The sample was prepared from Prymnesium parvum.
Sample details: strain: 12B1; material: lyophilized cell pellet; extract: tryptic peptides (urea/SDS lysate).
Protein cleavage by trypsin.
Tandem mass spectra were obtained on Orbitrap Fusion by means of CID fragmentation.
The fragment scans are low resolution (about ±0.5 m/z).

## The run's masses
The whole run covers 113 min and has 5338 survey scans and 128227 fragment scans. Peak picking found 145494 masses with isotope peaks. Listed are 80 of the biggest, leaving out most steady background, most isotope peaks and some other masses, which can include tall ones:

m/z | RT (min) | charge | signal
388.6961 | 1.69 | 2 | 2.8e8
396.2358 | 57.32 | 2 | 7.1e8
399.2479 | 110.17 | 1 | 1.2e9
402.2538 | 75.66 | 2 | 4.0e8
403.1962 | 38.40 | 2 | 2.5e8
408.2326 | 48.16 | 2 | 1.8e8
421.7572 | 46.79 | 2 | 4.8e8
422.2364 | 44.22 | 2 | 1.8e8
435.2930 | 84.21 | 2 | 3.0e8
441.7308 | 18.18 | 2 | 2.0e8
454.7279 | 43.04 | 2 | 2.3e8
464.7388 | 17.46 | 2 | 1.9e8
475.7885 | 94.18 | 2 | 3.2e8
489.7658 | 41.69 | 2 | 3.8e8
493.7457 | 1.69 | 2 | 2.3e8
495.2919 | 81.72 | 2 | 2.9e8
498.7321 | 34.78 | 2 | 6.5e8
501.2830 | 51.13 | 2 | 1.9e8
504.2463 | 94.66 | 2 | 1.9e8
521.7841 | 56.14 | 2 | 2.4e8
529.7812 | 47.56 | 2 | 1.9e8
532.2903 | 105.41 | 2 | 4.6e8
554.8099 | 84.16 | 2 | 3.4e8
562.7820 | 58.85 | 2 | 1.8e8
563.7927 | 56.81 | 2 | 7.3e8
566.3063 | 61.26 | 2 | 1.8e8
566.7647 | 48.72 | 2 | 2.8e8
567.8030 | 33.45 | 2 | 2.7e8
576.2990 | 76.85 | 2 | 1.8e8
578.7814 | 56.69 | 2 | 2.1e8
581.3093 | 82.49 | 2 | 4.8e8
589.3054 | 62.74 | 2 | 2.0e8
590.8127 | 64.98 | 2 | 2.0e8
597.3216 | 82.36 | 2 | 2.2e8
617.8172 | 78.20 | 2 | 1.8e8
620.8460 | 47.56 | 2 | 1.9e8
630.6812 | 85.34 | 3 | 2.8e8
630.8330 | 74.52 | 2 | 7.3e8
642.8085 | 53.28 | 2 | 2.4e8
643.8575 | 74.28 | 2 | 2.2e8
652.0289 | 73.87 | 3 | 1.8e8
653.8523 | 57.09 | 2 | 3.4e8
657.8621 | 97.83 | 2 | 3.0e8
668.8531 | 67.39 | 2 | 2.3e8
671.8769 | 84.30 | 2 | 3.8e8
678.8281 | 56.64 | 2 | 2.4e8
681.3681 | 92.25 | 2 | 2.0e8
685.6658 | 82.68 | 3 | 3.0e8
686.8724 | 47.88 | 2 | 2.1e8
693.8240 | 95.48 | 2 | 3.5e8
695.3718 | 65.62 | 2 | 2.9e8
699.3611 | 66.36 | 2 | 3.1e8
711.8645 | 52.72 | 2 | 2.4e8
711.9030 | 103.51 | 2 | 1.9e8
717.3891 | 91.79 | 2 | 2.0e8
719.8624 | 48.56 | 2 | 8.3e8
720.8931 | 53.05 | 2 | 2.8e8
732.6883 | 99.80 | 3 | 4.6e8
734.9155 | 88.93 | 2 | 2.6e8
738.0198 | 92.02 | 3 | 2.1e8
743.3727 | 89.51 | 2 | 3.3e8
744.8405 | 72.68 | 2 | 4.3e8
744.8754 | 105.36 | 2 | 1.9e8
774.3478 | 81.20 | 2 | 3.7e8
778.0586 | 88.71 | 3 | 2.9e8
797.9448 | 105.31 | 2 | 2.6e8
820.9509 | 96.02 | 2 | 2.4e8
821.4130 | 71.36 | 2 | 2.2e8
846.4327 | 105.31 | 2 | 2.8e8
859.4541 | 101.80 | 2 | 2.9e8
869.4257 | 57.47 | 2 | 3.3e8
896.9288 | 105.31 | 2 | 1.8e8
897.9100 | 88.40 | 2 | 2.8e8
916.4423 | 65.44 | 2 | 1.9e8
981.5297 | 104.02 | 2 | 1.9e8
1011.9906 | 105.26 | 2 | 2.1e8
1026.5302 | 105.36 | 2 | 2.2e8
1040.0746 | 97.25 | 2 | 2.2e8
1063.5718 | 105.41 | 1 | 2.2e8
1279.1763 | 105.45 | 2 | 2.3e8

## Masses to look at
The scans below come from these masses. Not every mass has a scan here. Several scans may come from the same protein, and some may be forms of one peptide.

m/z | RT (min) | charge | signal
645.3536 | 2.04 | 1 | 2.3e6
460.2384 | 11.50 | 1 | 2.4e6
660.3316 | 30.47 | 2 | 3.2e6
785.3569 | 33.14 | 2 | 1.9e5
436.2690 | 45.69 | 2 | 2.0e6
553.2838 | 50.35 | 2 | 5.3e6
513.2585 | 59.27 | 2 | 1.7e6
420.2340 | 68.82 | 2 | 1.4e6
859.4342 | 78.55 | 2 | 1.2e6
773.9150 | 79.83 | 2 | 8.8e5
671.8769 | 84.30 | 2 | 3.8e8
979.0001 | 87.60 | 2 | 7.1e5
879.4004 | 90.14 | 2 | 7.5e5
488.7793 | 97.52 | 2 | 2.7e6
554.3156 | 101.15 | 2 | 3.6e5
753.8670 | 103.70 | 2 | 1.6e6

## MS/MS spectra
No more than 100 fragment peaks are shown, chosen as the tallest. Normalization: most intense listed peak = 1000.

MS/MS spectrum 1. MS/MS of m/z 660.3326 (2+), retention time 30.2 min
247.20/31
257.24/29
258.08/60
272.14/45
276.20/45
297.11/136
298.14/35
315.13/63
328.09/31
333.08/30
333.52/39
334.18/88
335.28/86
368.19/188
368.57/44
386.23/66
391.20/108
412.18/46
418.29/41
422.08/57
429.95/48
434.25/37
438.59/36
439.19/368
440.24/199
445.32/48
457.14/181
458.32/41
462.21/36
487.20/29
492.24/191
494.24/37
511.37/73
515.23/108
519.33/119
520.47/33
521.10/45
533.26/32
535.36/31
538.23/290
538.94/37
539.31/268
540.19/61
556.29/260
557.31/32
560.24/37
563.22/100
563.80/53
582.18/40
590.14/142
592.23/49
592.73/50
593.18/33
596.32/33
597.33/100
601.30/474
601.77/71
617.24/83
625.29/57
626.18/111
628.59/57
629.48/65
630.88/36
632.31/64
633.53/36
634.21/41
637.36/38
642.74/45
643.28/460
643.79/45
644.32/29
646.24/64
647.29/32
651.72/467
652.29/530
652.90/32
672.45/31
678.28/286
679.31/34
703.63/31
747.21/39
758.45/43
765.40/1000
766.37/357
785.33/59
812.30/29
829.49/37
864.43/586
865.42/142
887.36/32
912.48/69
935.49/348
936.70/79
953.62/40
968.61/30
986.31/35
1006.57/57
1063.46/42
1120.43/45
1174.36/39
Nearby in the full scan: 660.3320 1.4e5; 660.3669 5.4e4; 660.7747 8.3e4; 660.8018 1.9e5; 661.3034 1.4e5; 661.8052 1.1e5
Leading candidate: not identified

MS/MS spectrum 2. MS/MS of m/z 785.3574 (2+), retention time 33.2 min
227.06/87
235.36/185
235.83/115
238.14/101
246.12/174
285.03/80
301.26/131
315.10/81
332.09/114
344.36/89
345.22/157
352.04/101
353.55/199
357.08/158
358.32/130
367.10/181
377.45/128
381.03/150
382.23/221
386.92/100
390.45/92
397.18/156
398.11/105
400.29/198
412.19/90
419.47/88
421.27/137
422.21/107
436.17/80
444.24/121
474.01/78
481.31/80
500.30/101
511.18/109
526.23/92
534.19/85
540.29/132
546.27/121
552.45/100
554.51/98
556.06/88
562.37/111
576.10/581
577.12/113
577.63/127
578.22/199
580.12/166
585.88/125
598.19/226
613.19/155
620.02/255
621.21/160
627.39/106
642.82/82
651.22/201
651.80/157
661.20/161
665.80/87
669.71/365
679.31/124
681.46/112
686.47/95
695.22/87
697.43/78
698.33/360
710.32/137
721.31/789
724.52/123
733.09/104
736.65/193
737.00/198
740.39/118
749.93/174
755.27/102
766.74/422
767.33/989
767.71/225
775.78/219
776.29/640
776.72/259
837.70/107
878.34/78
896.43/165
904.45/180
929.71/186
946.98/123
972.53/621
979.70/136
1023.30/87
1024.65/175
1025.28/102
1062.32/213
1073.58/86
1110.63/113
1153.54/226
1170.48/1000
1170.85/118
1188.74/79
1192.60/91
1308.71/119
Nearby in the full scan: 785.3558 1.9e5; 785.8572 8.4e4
Leading candidate: SSGPAPTPVDDEGNAR
Confidence: 0.99
Ions assigned: 246.12 [y2]; 301.26 [a4]; 382.23 [b5-H2O]; 400.29 [b5]; 546.27 [y5]; 598.19 [b7]; 661.20 [y6]; 669.71 [y13^2]; 695.22 [b8]; 698.33 [y14^2]; 972.53 [y9]; 1024.65 [b11]; 1073.58 [y10]; 1153.54 [b12]; 1170.48 [y11]; 1192.60 [b13-H2O]

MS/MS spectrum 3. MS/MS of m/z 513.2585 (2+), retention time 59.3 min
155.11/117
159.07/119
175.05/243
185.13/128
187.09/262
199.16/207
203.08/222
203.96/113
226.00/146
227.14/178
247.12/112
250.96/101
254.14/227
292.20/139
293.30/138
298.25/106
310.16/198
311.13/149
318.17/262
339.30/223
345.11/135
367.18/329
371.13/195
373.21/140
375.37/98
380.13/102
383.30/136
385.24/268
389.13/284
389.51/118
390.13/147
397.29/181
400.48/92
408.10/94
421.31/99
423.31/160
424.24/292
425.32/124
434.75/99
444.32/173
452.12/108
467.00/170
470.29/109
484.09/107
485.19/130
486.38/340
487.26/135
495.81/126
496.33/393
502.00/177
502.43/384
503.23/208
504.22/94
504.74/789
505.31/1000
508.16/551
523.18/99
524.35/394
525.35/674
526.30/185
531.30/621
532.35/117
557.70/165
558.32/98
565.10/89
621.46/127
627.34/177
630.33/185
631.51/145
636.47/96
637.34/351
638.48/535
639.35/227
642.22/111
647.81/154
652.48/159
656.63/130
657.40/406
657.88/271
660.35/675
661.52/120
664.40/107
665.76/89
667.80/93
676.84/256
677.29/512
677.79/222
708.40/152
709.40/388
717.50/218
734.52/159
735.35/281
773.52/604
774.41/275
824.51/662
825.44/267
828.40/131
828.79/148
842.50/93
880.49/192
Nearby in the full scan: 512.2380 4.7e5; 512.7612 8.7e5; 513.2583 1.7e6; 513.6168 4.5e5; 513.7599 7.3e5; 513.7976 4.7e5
Leading candidate: DSDAITLYK
Confidence: 0.90
Ions assigned: 175.05 [a2]; 185.13 [b2-H2O]; 203.08 [b2]; 292.20 [y2-H2O]; 310.16 [y2]; 318.17 [b3]; 371.13 [b4-H2O]; 389.13 [b4]; 423.31 [y3]; 524.35 [y4]; 637.34 [y5]; 708.40 [y6]

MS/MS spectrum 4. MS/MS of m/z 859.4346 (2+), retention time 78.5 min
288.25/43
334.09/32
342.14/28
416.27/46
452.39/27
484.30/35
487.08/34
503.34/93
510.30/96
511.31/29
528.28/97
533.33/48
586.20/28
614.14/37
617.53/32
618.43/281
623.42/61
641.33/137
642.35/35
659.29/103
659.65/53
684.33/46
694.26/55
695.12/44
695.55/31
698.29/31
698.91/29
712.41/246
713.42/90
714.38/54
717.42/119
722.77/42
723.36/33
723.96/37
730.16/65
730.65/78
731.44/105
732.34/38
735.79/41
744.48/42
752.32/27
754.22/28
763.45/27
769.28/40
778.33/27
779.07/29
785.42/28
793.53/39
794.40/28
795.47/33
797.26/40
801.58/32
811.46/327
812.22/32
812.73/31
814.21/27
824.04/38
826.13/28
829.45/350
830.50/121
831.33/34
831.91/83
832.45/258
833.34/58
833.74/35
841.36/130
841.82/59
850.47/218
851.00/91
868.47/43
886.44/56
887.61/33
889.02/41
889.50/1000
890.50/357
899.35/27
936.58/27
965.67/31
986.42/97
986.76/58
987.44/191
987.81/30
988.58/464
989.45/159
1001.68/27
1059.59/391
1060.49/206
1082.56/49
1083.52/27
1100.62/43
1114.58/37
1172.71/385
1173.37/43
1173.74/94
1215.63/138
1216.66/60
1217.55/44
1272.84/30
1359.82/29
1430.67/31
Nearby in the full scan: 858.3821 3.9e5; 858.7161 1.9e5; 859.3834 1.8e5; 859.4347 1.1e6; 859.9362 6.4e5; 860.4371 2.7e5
Leading candidate: SGAGSSVLAVGDVDSGAIR
Confidence: 0.99
Ions assigned: 288.25 [y2]; 342.14 [b5-H2O]; 416.27 [y4]; 503.34 [y5]; 528.28 [b7-H2O]; 618.43 [y6]; 641.33 [b8-H2O]; 659.29 [b8]; 712.41 [b9-H2O]; 713.42 [b9-H2O M+1]; 717.42 [y7]; 811.46 [b10-H2O]; 829.45 [b10]; 830.50 [b10 M+1]; 832.45 [y8]; 833.34 [y8 M+1]; 850.47 [parent-H2O^2]; 868.47 [b11-H2O]; 886.44 [b11]; 887.61 [b11 M+1]; 889.50 [y9]; 890.50 [y9 M+1]; 988.58 [y10]; 989.45 [y10 M+1]; 1059.59 [y11]; 1060.49 [y11 M+1]; 1082.56 [b13-H2O]; 1083.52 [b13-H2O M+1]; 1100.62 [b13]; 1172.71 [y12]; 1215.63 [b14]; 1216.66 [b14 M+1]; 1359.82 [b16]; 1430.67 [b17]

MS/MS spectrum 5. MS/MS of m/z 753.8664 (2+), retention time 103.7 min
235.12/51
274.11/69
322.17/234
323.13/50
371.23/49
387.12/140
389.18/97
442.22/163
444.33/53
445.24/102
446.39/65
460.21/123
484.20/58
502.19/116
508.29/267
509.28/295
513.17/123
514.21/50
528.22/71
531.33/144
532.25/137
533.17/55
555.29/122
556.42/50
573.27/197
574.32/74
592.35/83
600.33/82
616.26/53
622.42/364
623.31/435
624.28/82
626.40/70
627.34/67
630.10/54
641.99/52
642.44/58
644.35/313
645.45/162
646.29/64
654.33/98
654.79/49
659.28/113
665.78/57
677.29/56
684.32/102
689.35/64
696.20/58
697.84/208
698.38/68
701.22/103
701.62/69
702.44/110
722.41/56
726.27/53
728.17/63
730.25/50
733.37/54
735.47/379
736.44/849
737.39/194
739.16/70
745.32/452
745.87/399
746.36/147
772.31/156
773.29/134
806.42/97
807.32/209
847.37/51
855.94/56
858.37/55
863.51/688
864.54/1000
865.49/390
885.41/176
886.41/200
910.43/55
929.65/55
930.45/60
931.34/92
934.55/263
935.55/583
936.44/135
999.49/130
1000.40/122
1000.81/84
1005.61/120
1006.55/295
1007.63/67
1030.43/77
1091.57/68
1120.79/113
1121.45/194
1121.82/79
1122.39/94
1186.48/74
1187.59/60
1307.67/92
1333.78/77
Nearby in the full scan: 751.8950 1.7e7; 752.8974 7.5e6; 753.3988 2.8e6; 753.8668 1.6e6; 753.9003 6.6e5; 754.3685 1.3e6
Leading candidate: ISGEDAAGALNWFR
Confidence: 0.99
Ions assigned: 322.17 [y2]; 387.12 [b4]; 484.20 [b5-H2O]; 502.19 [b5]; 508.29 [y3]; 555.29 [b6-H2O]; 556.42 [b6-H2O M+1]; 573.27 [b6]; 574.32 [b6 M+1]; 622.42 [y4]; 626.40 [b7-H2O]; 644.35 [b7]; 645.45 [b7 M+1]; 701.22 [b8]; 735.47 [y5]; 745.32 [parent-H2O^2]; 772.31 [b9]; 806.42 [y6]; 863.51 [y7]; 885.41 [b10]; 934.55 [y8]; 999.49 [b11]; 1005.61 [y9]

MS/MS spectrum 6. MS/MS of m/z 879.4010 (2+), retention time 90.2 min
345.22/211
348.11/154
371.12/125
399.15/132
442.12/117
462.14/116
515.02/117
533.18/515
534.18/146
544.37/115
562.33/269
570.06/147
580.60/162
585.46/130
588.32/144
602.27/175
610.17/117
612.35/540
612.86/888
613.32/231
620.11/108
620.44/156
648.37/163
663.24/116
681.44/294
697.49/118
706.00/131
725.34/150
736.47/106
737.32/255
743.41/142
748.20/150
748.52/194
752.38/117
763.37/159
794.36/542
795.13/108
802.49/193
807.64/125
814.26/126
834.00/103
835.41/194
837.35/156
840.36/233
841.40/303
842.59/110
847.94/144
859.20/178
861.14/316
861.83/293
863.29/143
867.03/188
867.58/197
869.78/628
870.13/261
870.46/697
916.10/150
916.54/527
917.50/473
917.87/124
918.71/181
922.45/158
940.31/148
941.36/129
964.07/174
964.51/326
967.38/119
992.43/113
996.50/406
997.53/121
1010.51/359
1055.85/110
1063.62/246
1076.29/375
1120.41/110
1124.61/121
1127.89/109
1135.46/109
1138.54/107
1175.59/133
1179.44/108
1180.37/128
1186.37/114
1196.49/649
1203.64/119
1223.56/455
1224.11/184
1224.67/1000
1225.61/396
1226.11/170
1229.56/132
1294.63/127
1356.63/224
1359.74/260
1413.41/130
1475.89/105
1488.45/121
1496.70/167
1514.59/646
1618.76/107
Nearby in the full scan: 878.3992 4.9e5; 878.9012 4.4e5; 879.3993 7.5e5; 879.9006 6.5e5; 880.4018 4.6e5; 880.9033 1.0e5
Leading candidate: GVIEYWESGGDYGTPK
Confidence: 0.99
Ions assigned: 345.22 [y3]; 399.15 [b4]; 544.37 [b5-H2O]; 562.33 [b5]; 737.32 [y7]; 748.52 [b6]; 794.36 [y8]; 870.46 [parent-H2O^2]; 964.51 [b8]; 992.43 [y10-H2O]; 1010.51 [y10]; 1175.59 [b11-H2O]; 1196.49 [y11]; 1356.63 [b12]; 1359.74 [y12]; 1496.70 [b14-H2O]; 1514.59 [b14]

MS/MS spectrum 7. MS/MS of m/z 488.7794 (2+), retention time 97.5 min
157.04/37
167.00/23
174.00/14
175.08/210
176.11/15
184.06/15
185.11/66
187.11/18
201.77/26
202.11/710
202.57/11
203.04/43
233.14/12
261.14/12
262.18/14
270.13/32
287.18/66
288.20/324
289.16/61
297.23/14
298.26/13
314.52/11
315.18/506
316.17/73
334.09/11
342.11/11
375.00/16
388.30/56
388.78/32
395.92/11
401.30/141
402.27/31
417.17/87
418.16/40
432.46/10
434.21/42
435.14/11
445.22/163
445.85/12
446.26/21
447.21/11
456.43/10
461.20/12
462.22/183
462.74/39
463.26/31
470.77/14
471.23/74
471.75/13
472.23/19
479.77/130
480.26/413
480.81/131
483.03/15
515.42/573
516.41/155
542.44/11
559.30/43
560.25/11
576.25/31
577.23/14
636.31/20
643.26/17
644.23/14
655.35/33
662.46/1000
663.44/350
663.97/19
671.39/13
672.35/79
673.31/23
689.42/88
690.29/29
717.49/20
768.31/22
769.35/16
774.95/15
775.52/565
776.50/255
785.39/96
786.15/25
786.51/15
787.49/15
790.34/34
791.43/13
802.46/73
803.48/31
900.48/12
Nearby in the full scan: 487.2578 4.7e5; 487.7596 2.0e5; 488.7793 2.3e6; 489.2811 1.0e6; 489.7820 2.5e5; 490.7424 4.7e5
Leading candidate: SNLFNLLR
Confidence: 0.99
Ions assigned: 157.04 [y1-H2O]; 175.08 [y1]; 185.11 [b2-NH3]; 202.11 [b2]; 270.13 [y2-H2O]; 287.18 [a3]; 288.20 [y2]; 315.18 [b3]; 388.30 [y6^2]; 401.30 [y3]; 402.27 [y3 M+1]; 434.21 [a4]; 445.22 [b4-NH3]; 462.22 [b4]; 480.26 [parent-H2O^2]; 515.42 [y4]; 516.41 [y4 M+1]; 559.30 [b5-NH3]; 560.25 [b5-NH3 M+1]; 576.25 [b5]; 577.23 [b5 M+1]; 662.46 [y5]; 663.44 [y5 M+1]; 672.35 [b6-NH3]; 673.31 [b6-NH3 M+1]; 689.42 [b6]; 690.29 [b6 M+1]; 775.52 [y6]; 776.50 [y6 M+1]; 785.39 [b7-NH3]; 802.46 [b7]; 803.48 [b7 M+1]

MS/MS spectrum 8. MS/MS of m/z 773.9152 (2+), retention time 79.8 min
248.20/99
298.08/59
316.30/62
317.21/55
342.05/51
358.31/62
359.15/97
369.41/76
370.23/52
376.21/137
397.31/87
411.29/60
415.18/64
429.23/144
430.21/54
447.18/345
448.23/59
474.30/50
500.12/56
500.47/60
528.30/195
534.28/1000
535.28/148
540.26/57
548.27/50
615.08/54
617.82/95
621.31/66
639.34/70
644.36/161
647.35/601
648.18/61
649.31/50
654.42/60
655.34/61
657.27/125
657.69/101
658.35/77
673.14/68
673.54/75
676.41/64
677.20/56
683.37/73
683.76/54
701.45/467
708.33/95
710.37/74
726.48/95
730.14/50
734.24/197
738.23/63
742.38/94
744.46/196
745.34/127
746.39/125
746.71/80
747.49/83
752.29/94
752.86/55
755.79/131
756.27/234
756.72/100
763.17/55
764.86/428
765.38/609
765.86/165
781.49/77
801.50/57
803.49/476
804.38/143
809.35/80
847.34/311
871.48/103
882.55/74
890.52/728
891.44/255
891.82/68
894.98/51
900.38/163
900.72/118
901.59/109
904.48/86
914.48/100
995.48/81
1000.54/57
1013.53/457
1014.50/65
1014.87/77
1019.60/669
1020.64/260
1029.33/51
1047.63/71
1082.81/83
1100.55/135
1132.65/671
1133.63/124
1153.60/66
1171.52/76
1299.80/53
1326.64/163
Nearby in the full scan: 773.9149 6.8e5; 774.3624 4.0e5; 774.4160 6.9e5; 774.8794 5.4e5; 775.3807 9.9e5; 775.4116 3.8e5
Leading candidate: VDSILESGVISAQTK
Confidence: 0.99
Ions assigned: 248.20 [y2]; 358.31 [y3-H2O]; 359.15 [y3-NH3]; 376.21 [y3]; 397.31 [b4-H2O]; 415.18 [b4]; 429.23 [y4-H2O]; 447.18 [y4]; 448.23 [y4 M+1]; 528.30 [b5]; 534.28 [y5]; 535.28 [y5 M+1]; 639.34 [b6-H2O]; 647.35 [y6]; 648.18 [y6 M+1]; 657.27 [b6]; 744.46 [b7]; 765.38 [parent-H2O^2]; 801.50 [b8]; 803.49 [y8]; 804.38 [y8 M+1]; 882.55 [b9-H2O]; 890.52 [y9]; 891.44 [y9 M+1]; 900.38 [b9]; 995.48 [b10-H2O]; 1013.53 [b10]; 1014.50 [b10 M+1]; 1019.60 [y10]; 1020.64 [y10 M+1]; 1100.55 [b11]; 1132.65 [y11]; 1133.63 [y11 M+1]; 1153.60 [b12-H2O]; 1171.52 [b12]; 1299.80 [b13]

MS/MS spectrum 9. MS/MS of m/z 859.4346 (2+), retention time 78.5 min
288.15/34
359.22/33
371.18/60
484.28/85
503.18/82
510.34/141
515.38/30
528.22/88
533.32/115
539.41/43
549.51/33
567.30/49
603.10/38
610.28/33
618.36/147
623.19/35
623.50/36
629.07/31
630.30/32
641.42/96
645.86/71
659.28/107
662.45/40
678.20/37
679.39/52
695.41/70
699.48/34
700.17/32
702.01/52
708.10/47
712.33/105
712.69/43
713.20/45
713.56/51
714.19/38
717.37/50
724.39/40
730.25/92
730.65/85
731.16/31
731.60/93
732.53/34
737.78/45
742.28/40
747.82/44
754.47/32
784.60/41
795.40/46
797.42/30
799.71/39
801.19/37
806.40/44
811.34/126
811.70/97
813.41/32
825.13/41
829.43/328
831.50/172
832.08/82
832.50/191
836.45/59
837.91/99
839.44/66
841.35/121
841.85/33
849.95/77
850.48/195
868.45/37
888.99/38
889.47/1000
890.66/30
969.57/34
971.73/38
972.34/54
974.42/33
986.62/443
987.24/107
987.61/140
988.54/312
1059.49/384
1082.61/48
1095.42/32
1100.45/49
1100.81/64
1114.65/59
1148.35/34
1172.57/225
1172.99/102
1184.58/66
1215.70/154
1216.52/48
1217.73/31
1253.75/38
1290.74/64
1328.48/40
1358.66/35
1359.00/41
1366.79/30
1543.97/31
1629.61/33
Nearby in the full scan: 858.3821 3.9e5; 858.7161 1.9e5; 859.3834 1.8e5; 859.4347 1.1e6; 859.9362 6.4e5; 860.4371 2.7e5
The same precursor as scan 4 and at about the same time. The peaks in common include that scan's y5, y6, y7, y8, y9, y10, y11 and y12.
Leading candidate: SGAGSSVLAVGDVDSGAIR
Confidence: 0.99
Ions assigned: 288.15 [y2]; 359.22 [y3]; 503.18 [y5]; 528.22 [b7-H2O]; 618.36 [y6]; 641.42 [b8-H2O]; 659.28 [b8]; 699.48 [y7-H2O]; 712.33 [b9-H2O]; 717.37 [y7]; 730.25 [b9]; 811.34 [b10-H2O]; 829.43 [b10]; 832.50 [y8]; 850.48 [parent-H2O^2]; 868.45 [b11-H2O]; 889.47 [y9]; 890.66 [y9 M+1]; 988.54 [y10]; 1059.49 [y11]; 1082.61 [b13-H2O]; 1100.45 [b13]; 1172.57 [y12]; 1215.70 [b14]; 1216.52 [b14 M+1]; 1253.75 [y13-H2O]; 1358.66 [y14]; 1543.97 [b18]

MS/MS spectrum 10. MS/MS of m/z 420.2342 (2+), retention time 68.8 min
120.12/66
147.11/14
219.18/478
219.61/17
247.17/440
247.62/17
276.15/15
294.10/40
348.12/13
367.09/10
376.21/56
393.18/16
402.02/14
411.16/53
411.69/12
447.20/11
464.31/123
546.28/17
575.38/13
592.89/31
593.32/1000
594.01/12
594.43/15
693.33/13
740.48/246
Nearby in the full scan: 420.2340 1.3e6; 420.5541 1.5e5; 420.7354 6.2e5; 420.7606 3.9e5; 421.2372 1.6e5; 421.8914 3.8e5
Leading candidate: VFEAVFK
Confidence: 0.99
Ions assigned: 120.12 [imm F]; 147.11 [y1]; 219.18 [a2]; 247.17 [b2]; 294.10 [y2]; 411.16 [parent-H2O^2]; 464.31 [y4]; 546.28 [b5]; 593.32 [y5]; 693.33 [b6]; 740.48 [y6]

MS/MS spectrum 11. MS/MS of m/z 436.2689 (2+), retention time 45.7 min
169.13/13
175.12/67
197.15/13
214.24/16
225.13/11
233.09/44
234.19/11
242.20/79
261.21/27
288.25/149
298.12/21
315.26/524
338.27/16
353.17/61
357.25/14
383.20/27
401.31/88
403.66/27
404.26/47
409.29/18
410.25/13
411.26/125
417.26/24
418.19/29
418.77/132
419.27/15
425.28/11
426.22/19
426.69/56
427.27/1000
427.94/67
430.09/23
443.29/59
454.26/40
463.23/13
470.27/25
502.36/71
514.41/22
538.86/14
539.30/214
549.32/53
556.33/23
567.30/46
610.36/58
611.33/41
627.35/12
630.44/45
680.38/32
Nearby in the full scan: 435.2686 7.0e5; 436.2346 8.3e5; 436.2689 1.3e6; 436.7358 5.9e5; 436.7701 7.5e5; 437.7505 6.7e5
Leading candidate: QLQTIIR
Confidence: 0.99
Ions assigned: 175.12 [y1]; 242.20 [b2]; 288.25 [y2]; 353.17 [b3-NH3]; 401.31 [y3]; 427.27 [parent-H2O^2]; 443.29 [a4]; 454.26 [b4-NH3]; 502.36 [y4]; 556.33 [a5]; 567.30 [b5-NH3]; 630.44 [y5]; 680.38 [b6-NH3]

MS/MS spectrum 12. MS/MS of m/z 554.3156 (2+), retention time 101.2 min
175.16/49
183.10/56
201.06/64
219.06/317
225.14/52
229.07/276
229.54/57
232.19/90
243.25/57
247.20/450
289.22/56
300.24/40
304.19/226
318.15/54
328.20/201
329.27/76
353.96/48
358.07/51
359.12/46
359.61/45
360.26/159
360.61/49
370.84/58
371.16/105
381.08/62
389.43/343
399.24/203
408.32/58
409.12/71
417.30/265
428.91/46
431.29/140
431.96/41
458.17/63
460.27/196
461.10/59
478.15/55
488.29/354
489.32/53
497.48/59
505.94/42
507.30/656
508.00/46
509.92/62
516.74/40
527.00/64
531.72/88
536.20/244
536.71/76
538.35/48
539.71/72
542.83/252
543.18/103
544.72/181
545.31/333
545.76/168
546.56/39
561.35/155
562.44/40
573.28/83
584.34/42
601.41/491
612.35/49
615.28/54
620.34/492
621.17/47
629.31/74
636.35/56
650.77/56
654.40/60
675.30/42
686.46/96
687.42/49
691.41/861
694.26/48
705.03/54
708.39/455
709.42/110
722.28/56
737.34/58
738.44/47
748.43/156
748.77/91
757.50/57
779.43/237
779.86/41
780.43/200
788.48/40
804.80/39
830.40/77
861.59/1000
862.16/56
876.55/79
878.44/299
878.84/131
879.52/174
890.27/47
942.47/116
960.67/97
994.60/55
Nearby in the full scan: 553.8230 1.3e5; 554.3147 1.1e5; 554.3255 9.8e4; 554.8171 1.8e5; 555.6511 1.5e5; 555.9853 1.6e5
Leading candidate: FVGLALFQGR
Confidence: 0.99
Ions assigned: 175.16 [y1]; 219.06 [a2]; 229.07 [b2-H2O]; 232.19 [y2]; 247.20 [b2]; 304.19 [b3]; 360.26 [y3]; 399.24 [b4-H2O]; 417.30 [b4]; 431.29 [y8^2]; 488.29 [b5]; 507.30 [y4]; 545.31 [parent-H2O^2]; 601.41 [b6]; 620.34 [y5]; 621.17 [y5 M+1]; 691.41 [y6]; 748.43 [b7]; 861.59 [y8]; 876.55 [b8]; 960.67 [y9]

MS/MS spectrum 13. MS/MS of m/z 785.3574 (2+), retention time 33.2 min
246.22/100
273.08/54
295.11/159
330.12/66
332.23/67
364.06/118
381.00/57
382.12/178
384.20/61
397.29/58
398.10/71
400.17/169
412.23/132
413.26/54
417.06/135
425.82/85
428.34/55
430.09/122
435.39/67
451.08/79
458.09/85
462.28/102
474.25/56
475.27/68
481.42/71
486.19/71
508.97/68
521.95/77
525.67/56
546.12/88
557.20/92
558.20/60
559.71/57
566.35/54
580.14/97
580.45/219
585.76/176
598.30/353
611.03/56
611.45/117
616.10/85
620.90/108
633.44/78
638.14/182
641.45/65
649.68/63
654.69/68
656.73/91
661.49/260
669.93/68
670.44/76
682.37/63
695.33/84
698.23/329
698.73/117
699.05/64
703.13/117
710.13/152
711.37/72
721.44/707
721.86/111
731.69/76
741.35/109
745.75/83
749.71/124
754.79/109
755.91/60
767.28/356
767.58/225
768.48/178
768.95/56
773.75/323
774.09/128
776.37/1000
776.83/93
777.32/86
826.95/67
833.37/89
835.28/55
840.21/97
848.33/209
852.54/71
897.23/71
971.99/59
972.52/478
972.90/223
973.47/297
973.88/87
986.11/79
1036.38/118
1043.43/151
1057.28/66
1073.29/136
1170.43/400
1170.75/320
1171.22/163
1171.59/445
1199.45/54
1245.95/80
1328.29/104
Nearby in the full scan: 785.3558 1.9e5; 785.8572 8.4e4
Same precursor as scan 2 and at about the same time. Shared peaks include that scan's b8, y2, y5, y6, y9, y11, y13^2 and y14^2.
Leading candidate: SSGPAPTPVDDEGNAR
Confidence: 0.99
Ions assigned: 246.22 [y2]; 382.12 [b5-H2O]; 400.17 [b5]; 417.06 [y4]; 546.12 [y5]; 580.45 [b7-H2O]; 585.76 [y11^2]; 598.30 [b7]; 661.49 [y6]; 669.93 [y13^2]; 695.33 [b8]; 698.23 [y14^2]; 972.52 [y9]; 1170.43 [y11]

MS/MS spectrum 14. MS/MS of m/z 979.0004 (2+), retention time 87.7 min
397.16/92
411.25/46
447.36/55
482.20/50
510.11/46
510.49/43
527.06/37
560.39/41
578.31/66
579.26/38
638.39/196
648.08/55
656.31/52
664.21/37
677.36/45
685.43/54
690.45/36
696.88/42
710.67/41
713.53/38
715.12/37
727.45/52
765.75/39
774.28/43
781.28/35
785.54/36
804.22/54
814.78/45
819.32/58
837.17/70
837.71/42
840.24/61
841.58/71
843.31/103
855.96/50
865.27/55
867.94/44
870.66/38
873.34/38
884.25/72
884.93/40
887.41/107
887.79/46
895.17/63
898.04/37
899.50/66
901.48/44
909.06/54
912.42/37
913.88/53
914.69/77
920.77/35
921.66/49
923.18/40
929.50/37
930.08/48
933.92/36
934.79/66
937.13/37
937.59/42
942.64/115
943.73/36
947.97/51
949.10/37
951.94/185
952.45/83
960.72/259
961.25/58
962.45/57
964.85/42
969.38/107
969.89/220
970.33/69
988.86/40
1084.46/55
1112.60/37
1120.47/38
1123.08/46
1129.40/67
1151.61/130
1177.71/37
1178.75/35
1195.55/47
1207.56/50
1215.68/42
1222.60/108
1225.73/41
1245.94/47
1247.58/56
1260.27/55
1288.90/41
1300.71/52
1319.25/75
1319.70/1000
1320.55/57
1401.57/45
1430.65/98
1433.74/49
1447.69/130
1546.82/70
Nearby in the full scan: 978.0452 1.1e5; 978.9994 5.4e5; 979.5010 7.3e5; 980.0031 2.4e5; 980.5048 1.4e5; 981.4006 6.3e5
Leading candidate: LPEAVQPAGDSYQALELR
Confidence: 0.90
Ions assigned: 411.25 [b4]; 638.39 [b6]; 969.89 [parent-H2O^2]; 1151.61 [y10]; 1222.60 [y11]; 1319.70 [y12]; 1320.55 [y12 M+1]; 1430.65 [y13-NH3]; 1447.69 [y13]; 1546.82 [y14]

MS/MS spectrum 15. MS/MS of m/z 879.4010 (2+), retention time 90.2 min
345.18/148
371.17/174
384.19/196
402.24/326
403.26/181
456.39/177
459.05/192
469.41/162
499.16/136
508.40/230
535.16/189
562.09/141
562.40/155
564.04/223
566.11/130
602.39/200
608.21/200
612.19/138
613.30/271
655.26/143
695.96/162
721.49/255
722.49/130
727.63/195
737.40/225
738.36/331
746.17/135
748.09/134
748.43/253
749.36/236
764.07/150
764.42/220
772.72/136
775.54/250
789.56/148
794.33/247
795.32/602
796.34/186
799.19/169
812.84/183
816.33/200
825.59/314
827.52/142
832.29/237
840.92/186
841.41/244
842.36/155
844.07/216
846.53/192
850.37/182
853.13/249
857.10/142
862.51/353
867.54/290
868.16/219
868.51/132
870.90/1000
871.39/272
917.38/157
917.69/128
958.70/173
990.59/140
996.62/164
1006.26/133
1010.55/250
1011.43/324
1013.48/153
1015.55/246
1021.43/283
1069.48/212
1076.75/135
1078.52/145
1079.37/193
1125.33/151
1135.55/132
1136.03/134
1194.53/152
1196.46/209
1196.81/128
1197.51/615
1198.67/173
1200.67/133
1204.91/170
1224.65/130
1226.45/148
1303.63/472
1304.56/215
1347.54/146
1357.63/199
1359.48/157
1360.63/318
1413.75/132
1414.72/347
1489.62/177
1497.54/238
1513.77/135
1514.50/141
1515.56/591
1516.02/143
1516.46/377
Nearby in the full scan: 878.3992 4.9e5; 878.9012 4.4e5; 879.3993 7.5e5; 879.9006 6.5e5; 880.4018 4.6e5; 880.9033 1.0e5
The same precursor as scan 6 and at about the same time. The peaks in common include that scan's b5, b6, y3, y7, y8, y10, y11 and y12.
Leading candidate: GVIEYWESGGDYGTPK
Confidence: 0.90
Ions assigned: 345.18 [y3]; 371.17 [a4]; 384.19 [y4-H2O]; 402.24 [y4]; 562.40 [b5]; 737.40 [y7]; 748.43 [b6]; 794.33 [y8]; 1010.55 [y10]; 1021.43 [b9]; 1078.52 [b10]; 1196.46 [y11]; 1359.48 [y12]

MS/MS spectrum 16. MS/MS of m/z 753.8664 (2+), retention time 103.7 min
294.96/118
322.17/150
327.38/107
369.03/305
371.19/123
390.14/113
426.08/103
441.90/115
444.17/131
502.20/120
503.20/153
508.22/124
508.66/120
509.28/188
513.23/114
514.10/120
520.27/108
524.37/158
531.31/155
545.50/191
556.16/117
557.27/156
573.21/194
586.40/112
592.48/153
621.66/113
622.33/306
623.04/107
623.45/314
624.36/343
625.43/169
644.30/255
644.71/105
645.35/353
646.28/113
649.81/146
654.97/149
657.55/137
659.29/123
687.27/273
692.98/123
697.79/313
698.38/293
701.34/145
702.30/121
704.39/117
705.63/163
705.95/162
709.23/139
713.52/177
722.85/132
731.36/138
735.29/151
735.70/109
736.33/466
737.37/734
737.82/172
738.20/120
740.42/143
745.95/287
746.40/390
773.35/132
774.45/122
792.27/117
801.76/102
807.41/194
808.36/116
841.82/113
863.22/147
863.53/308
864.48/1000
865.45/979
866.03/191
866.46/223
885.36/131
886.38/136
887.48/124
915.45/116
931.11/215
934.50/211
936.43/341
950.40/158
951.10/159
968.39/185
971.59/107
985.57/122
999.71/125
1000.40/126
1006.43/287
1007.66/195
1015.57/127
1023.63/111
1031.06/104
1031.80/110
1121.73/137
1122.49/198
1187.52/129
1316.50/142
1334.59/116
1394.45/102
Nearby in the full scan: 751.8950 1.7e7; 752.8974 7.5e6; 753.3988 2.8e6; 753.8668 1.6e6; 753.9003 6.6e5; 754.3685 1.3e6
Same precursor as scan 5 and at about the same time. Shared peaks include scan 5's b8, b10, y2, y3, y4, y5, y7 and y8.
Leading candidate: ISGEDAAGALNWFR
Confidence: 0.90
Ions assigned: 322.17 [y2]; 502.20 [b5]; 508.22 [y3]; 573.21 [b6]; 622.33 [y4]; 644.30 [b7]; 697.79 [y13^2]; 701.34 [b8]; 735.29 [y5]; 863.53 [y7]; 885.36 [b10]; 934.50 [y8]

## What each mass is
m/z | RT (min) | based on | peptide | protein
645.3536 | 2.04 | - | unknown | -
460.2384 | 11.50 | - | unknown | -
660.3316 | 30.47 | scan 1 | unknown | -
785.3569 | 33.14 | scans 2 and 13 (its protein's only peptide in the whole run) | SSGPAPTPVDDEGNAR | PHD-type domain-containing protein (A0AB34K4A6) (rests on one peptide)
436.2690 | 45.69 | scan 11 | QLQTIIR | Importin N-terminal domain-containing protein (A0AB34IY86)
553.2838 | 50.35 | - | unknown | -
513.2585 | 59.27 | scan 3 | DSDAITLYK | Importin N-terminal domain-containing protein (A0AB34IY86)
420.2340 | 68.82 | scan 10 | VFEAVFK | Importin N-terminal domain-containing protein (A0AB34IY86)
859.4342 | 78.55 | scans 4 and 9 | SGAGSSVLAVGDVDSGAIR | peptidylprolyl isomerase (A0AB34JM40)
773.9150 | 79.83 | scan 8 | VDSILESGVISAQTK | Importin N-terminal domain-containing protein (A0AB34IY86)
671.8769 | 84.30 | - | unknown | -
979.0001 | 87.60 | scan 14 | LPEAVQPAGDSYQALELR | 6-pyruvoyltetrahydropterin synthase (A0AB34JPK6)
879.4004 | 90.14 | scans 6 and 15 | GVIEYWESGGDYGTPK | peptidylprolyl isomerase (A0AB34JM40)
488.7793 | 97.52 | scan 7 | SNLFNLLR | Importin N-terminal domain-containing protein (A0AB34IY86)
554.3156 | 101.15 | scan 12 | FVGLALFQGR | peptidylprolyl isomerase (A0AB34JM40)
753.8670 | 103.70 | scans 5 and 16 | ISGEDAAGALNWFR | Importin N-terminal domain-containing protein (A0AB34IY86)

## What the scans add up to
- Scans 3, 5, 7, 8, 10, 11 and 16: 6 peptides of Importin N-terminal domain-containing protein (AB1Y20_007671, A0AB34IY86). These scans cover residues 46-74, 470-478, 711-717, 849-855 and 873-880 of its 1097 residues.
- Scans 4, 6, 9, 12 and 15: 3 peptides of peptidylprolyl isomerase (AB1Y20_021640, A0AB34JM40). These scans cover residues 165-183, 224-239 and 383-392 of its 623 residues.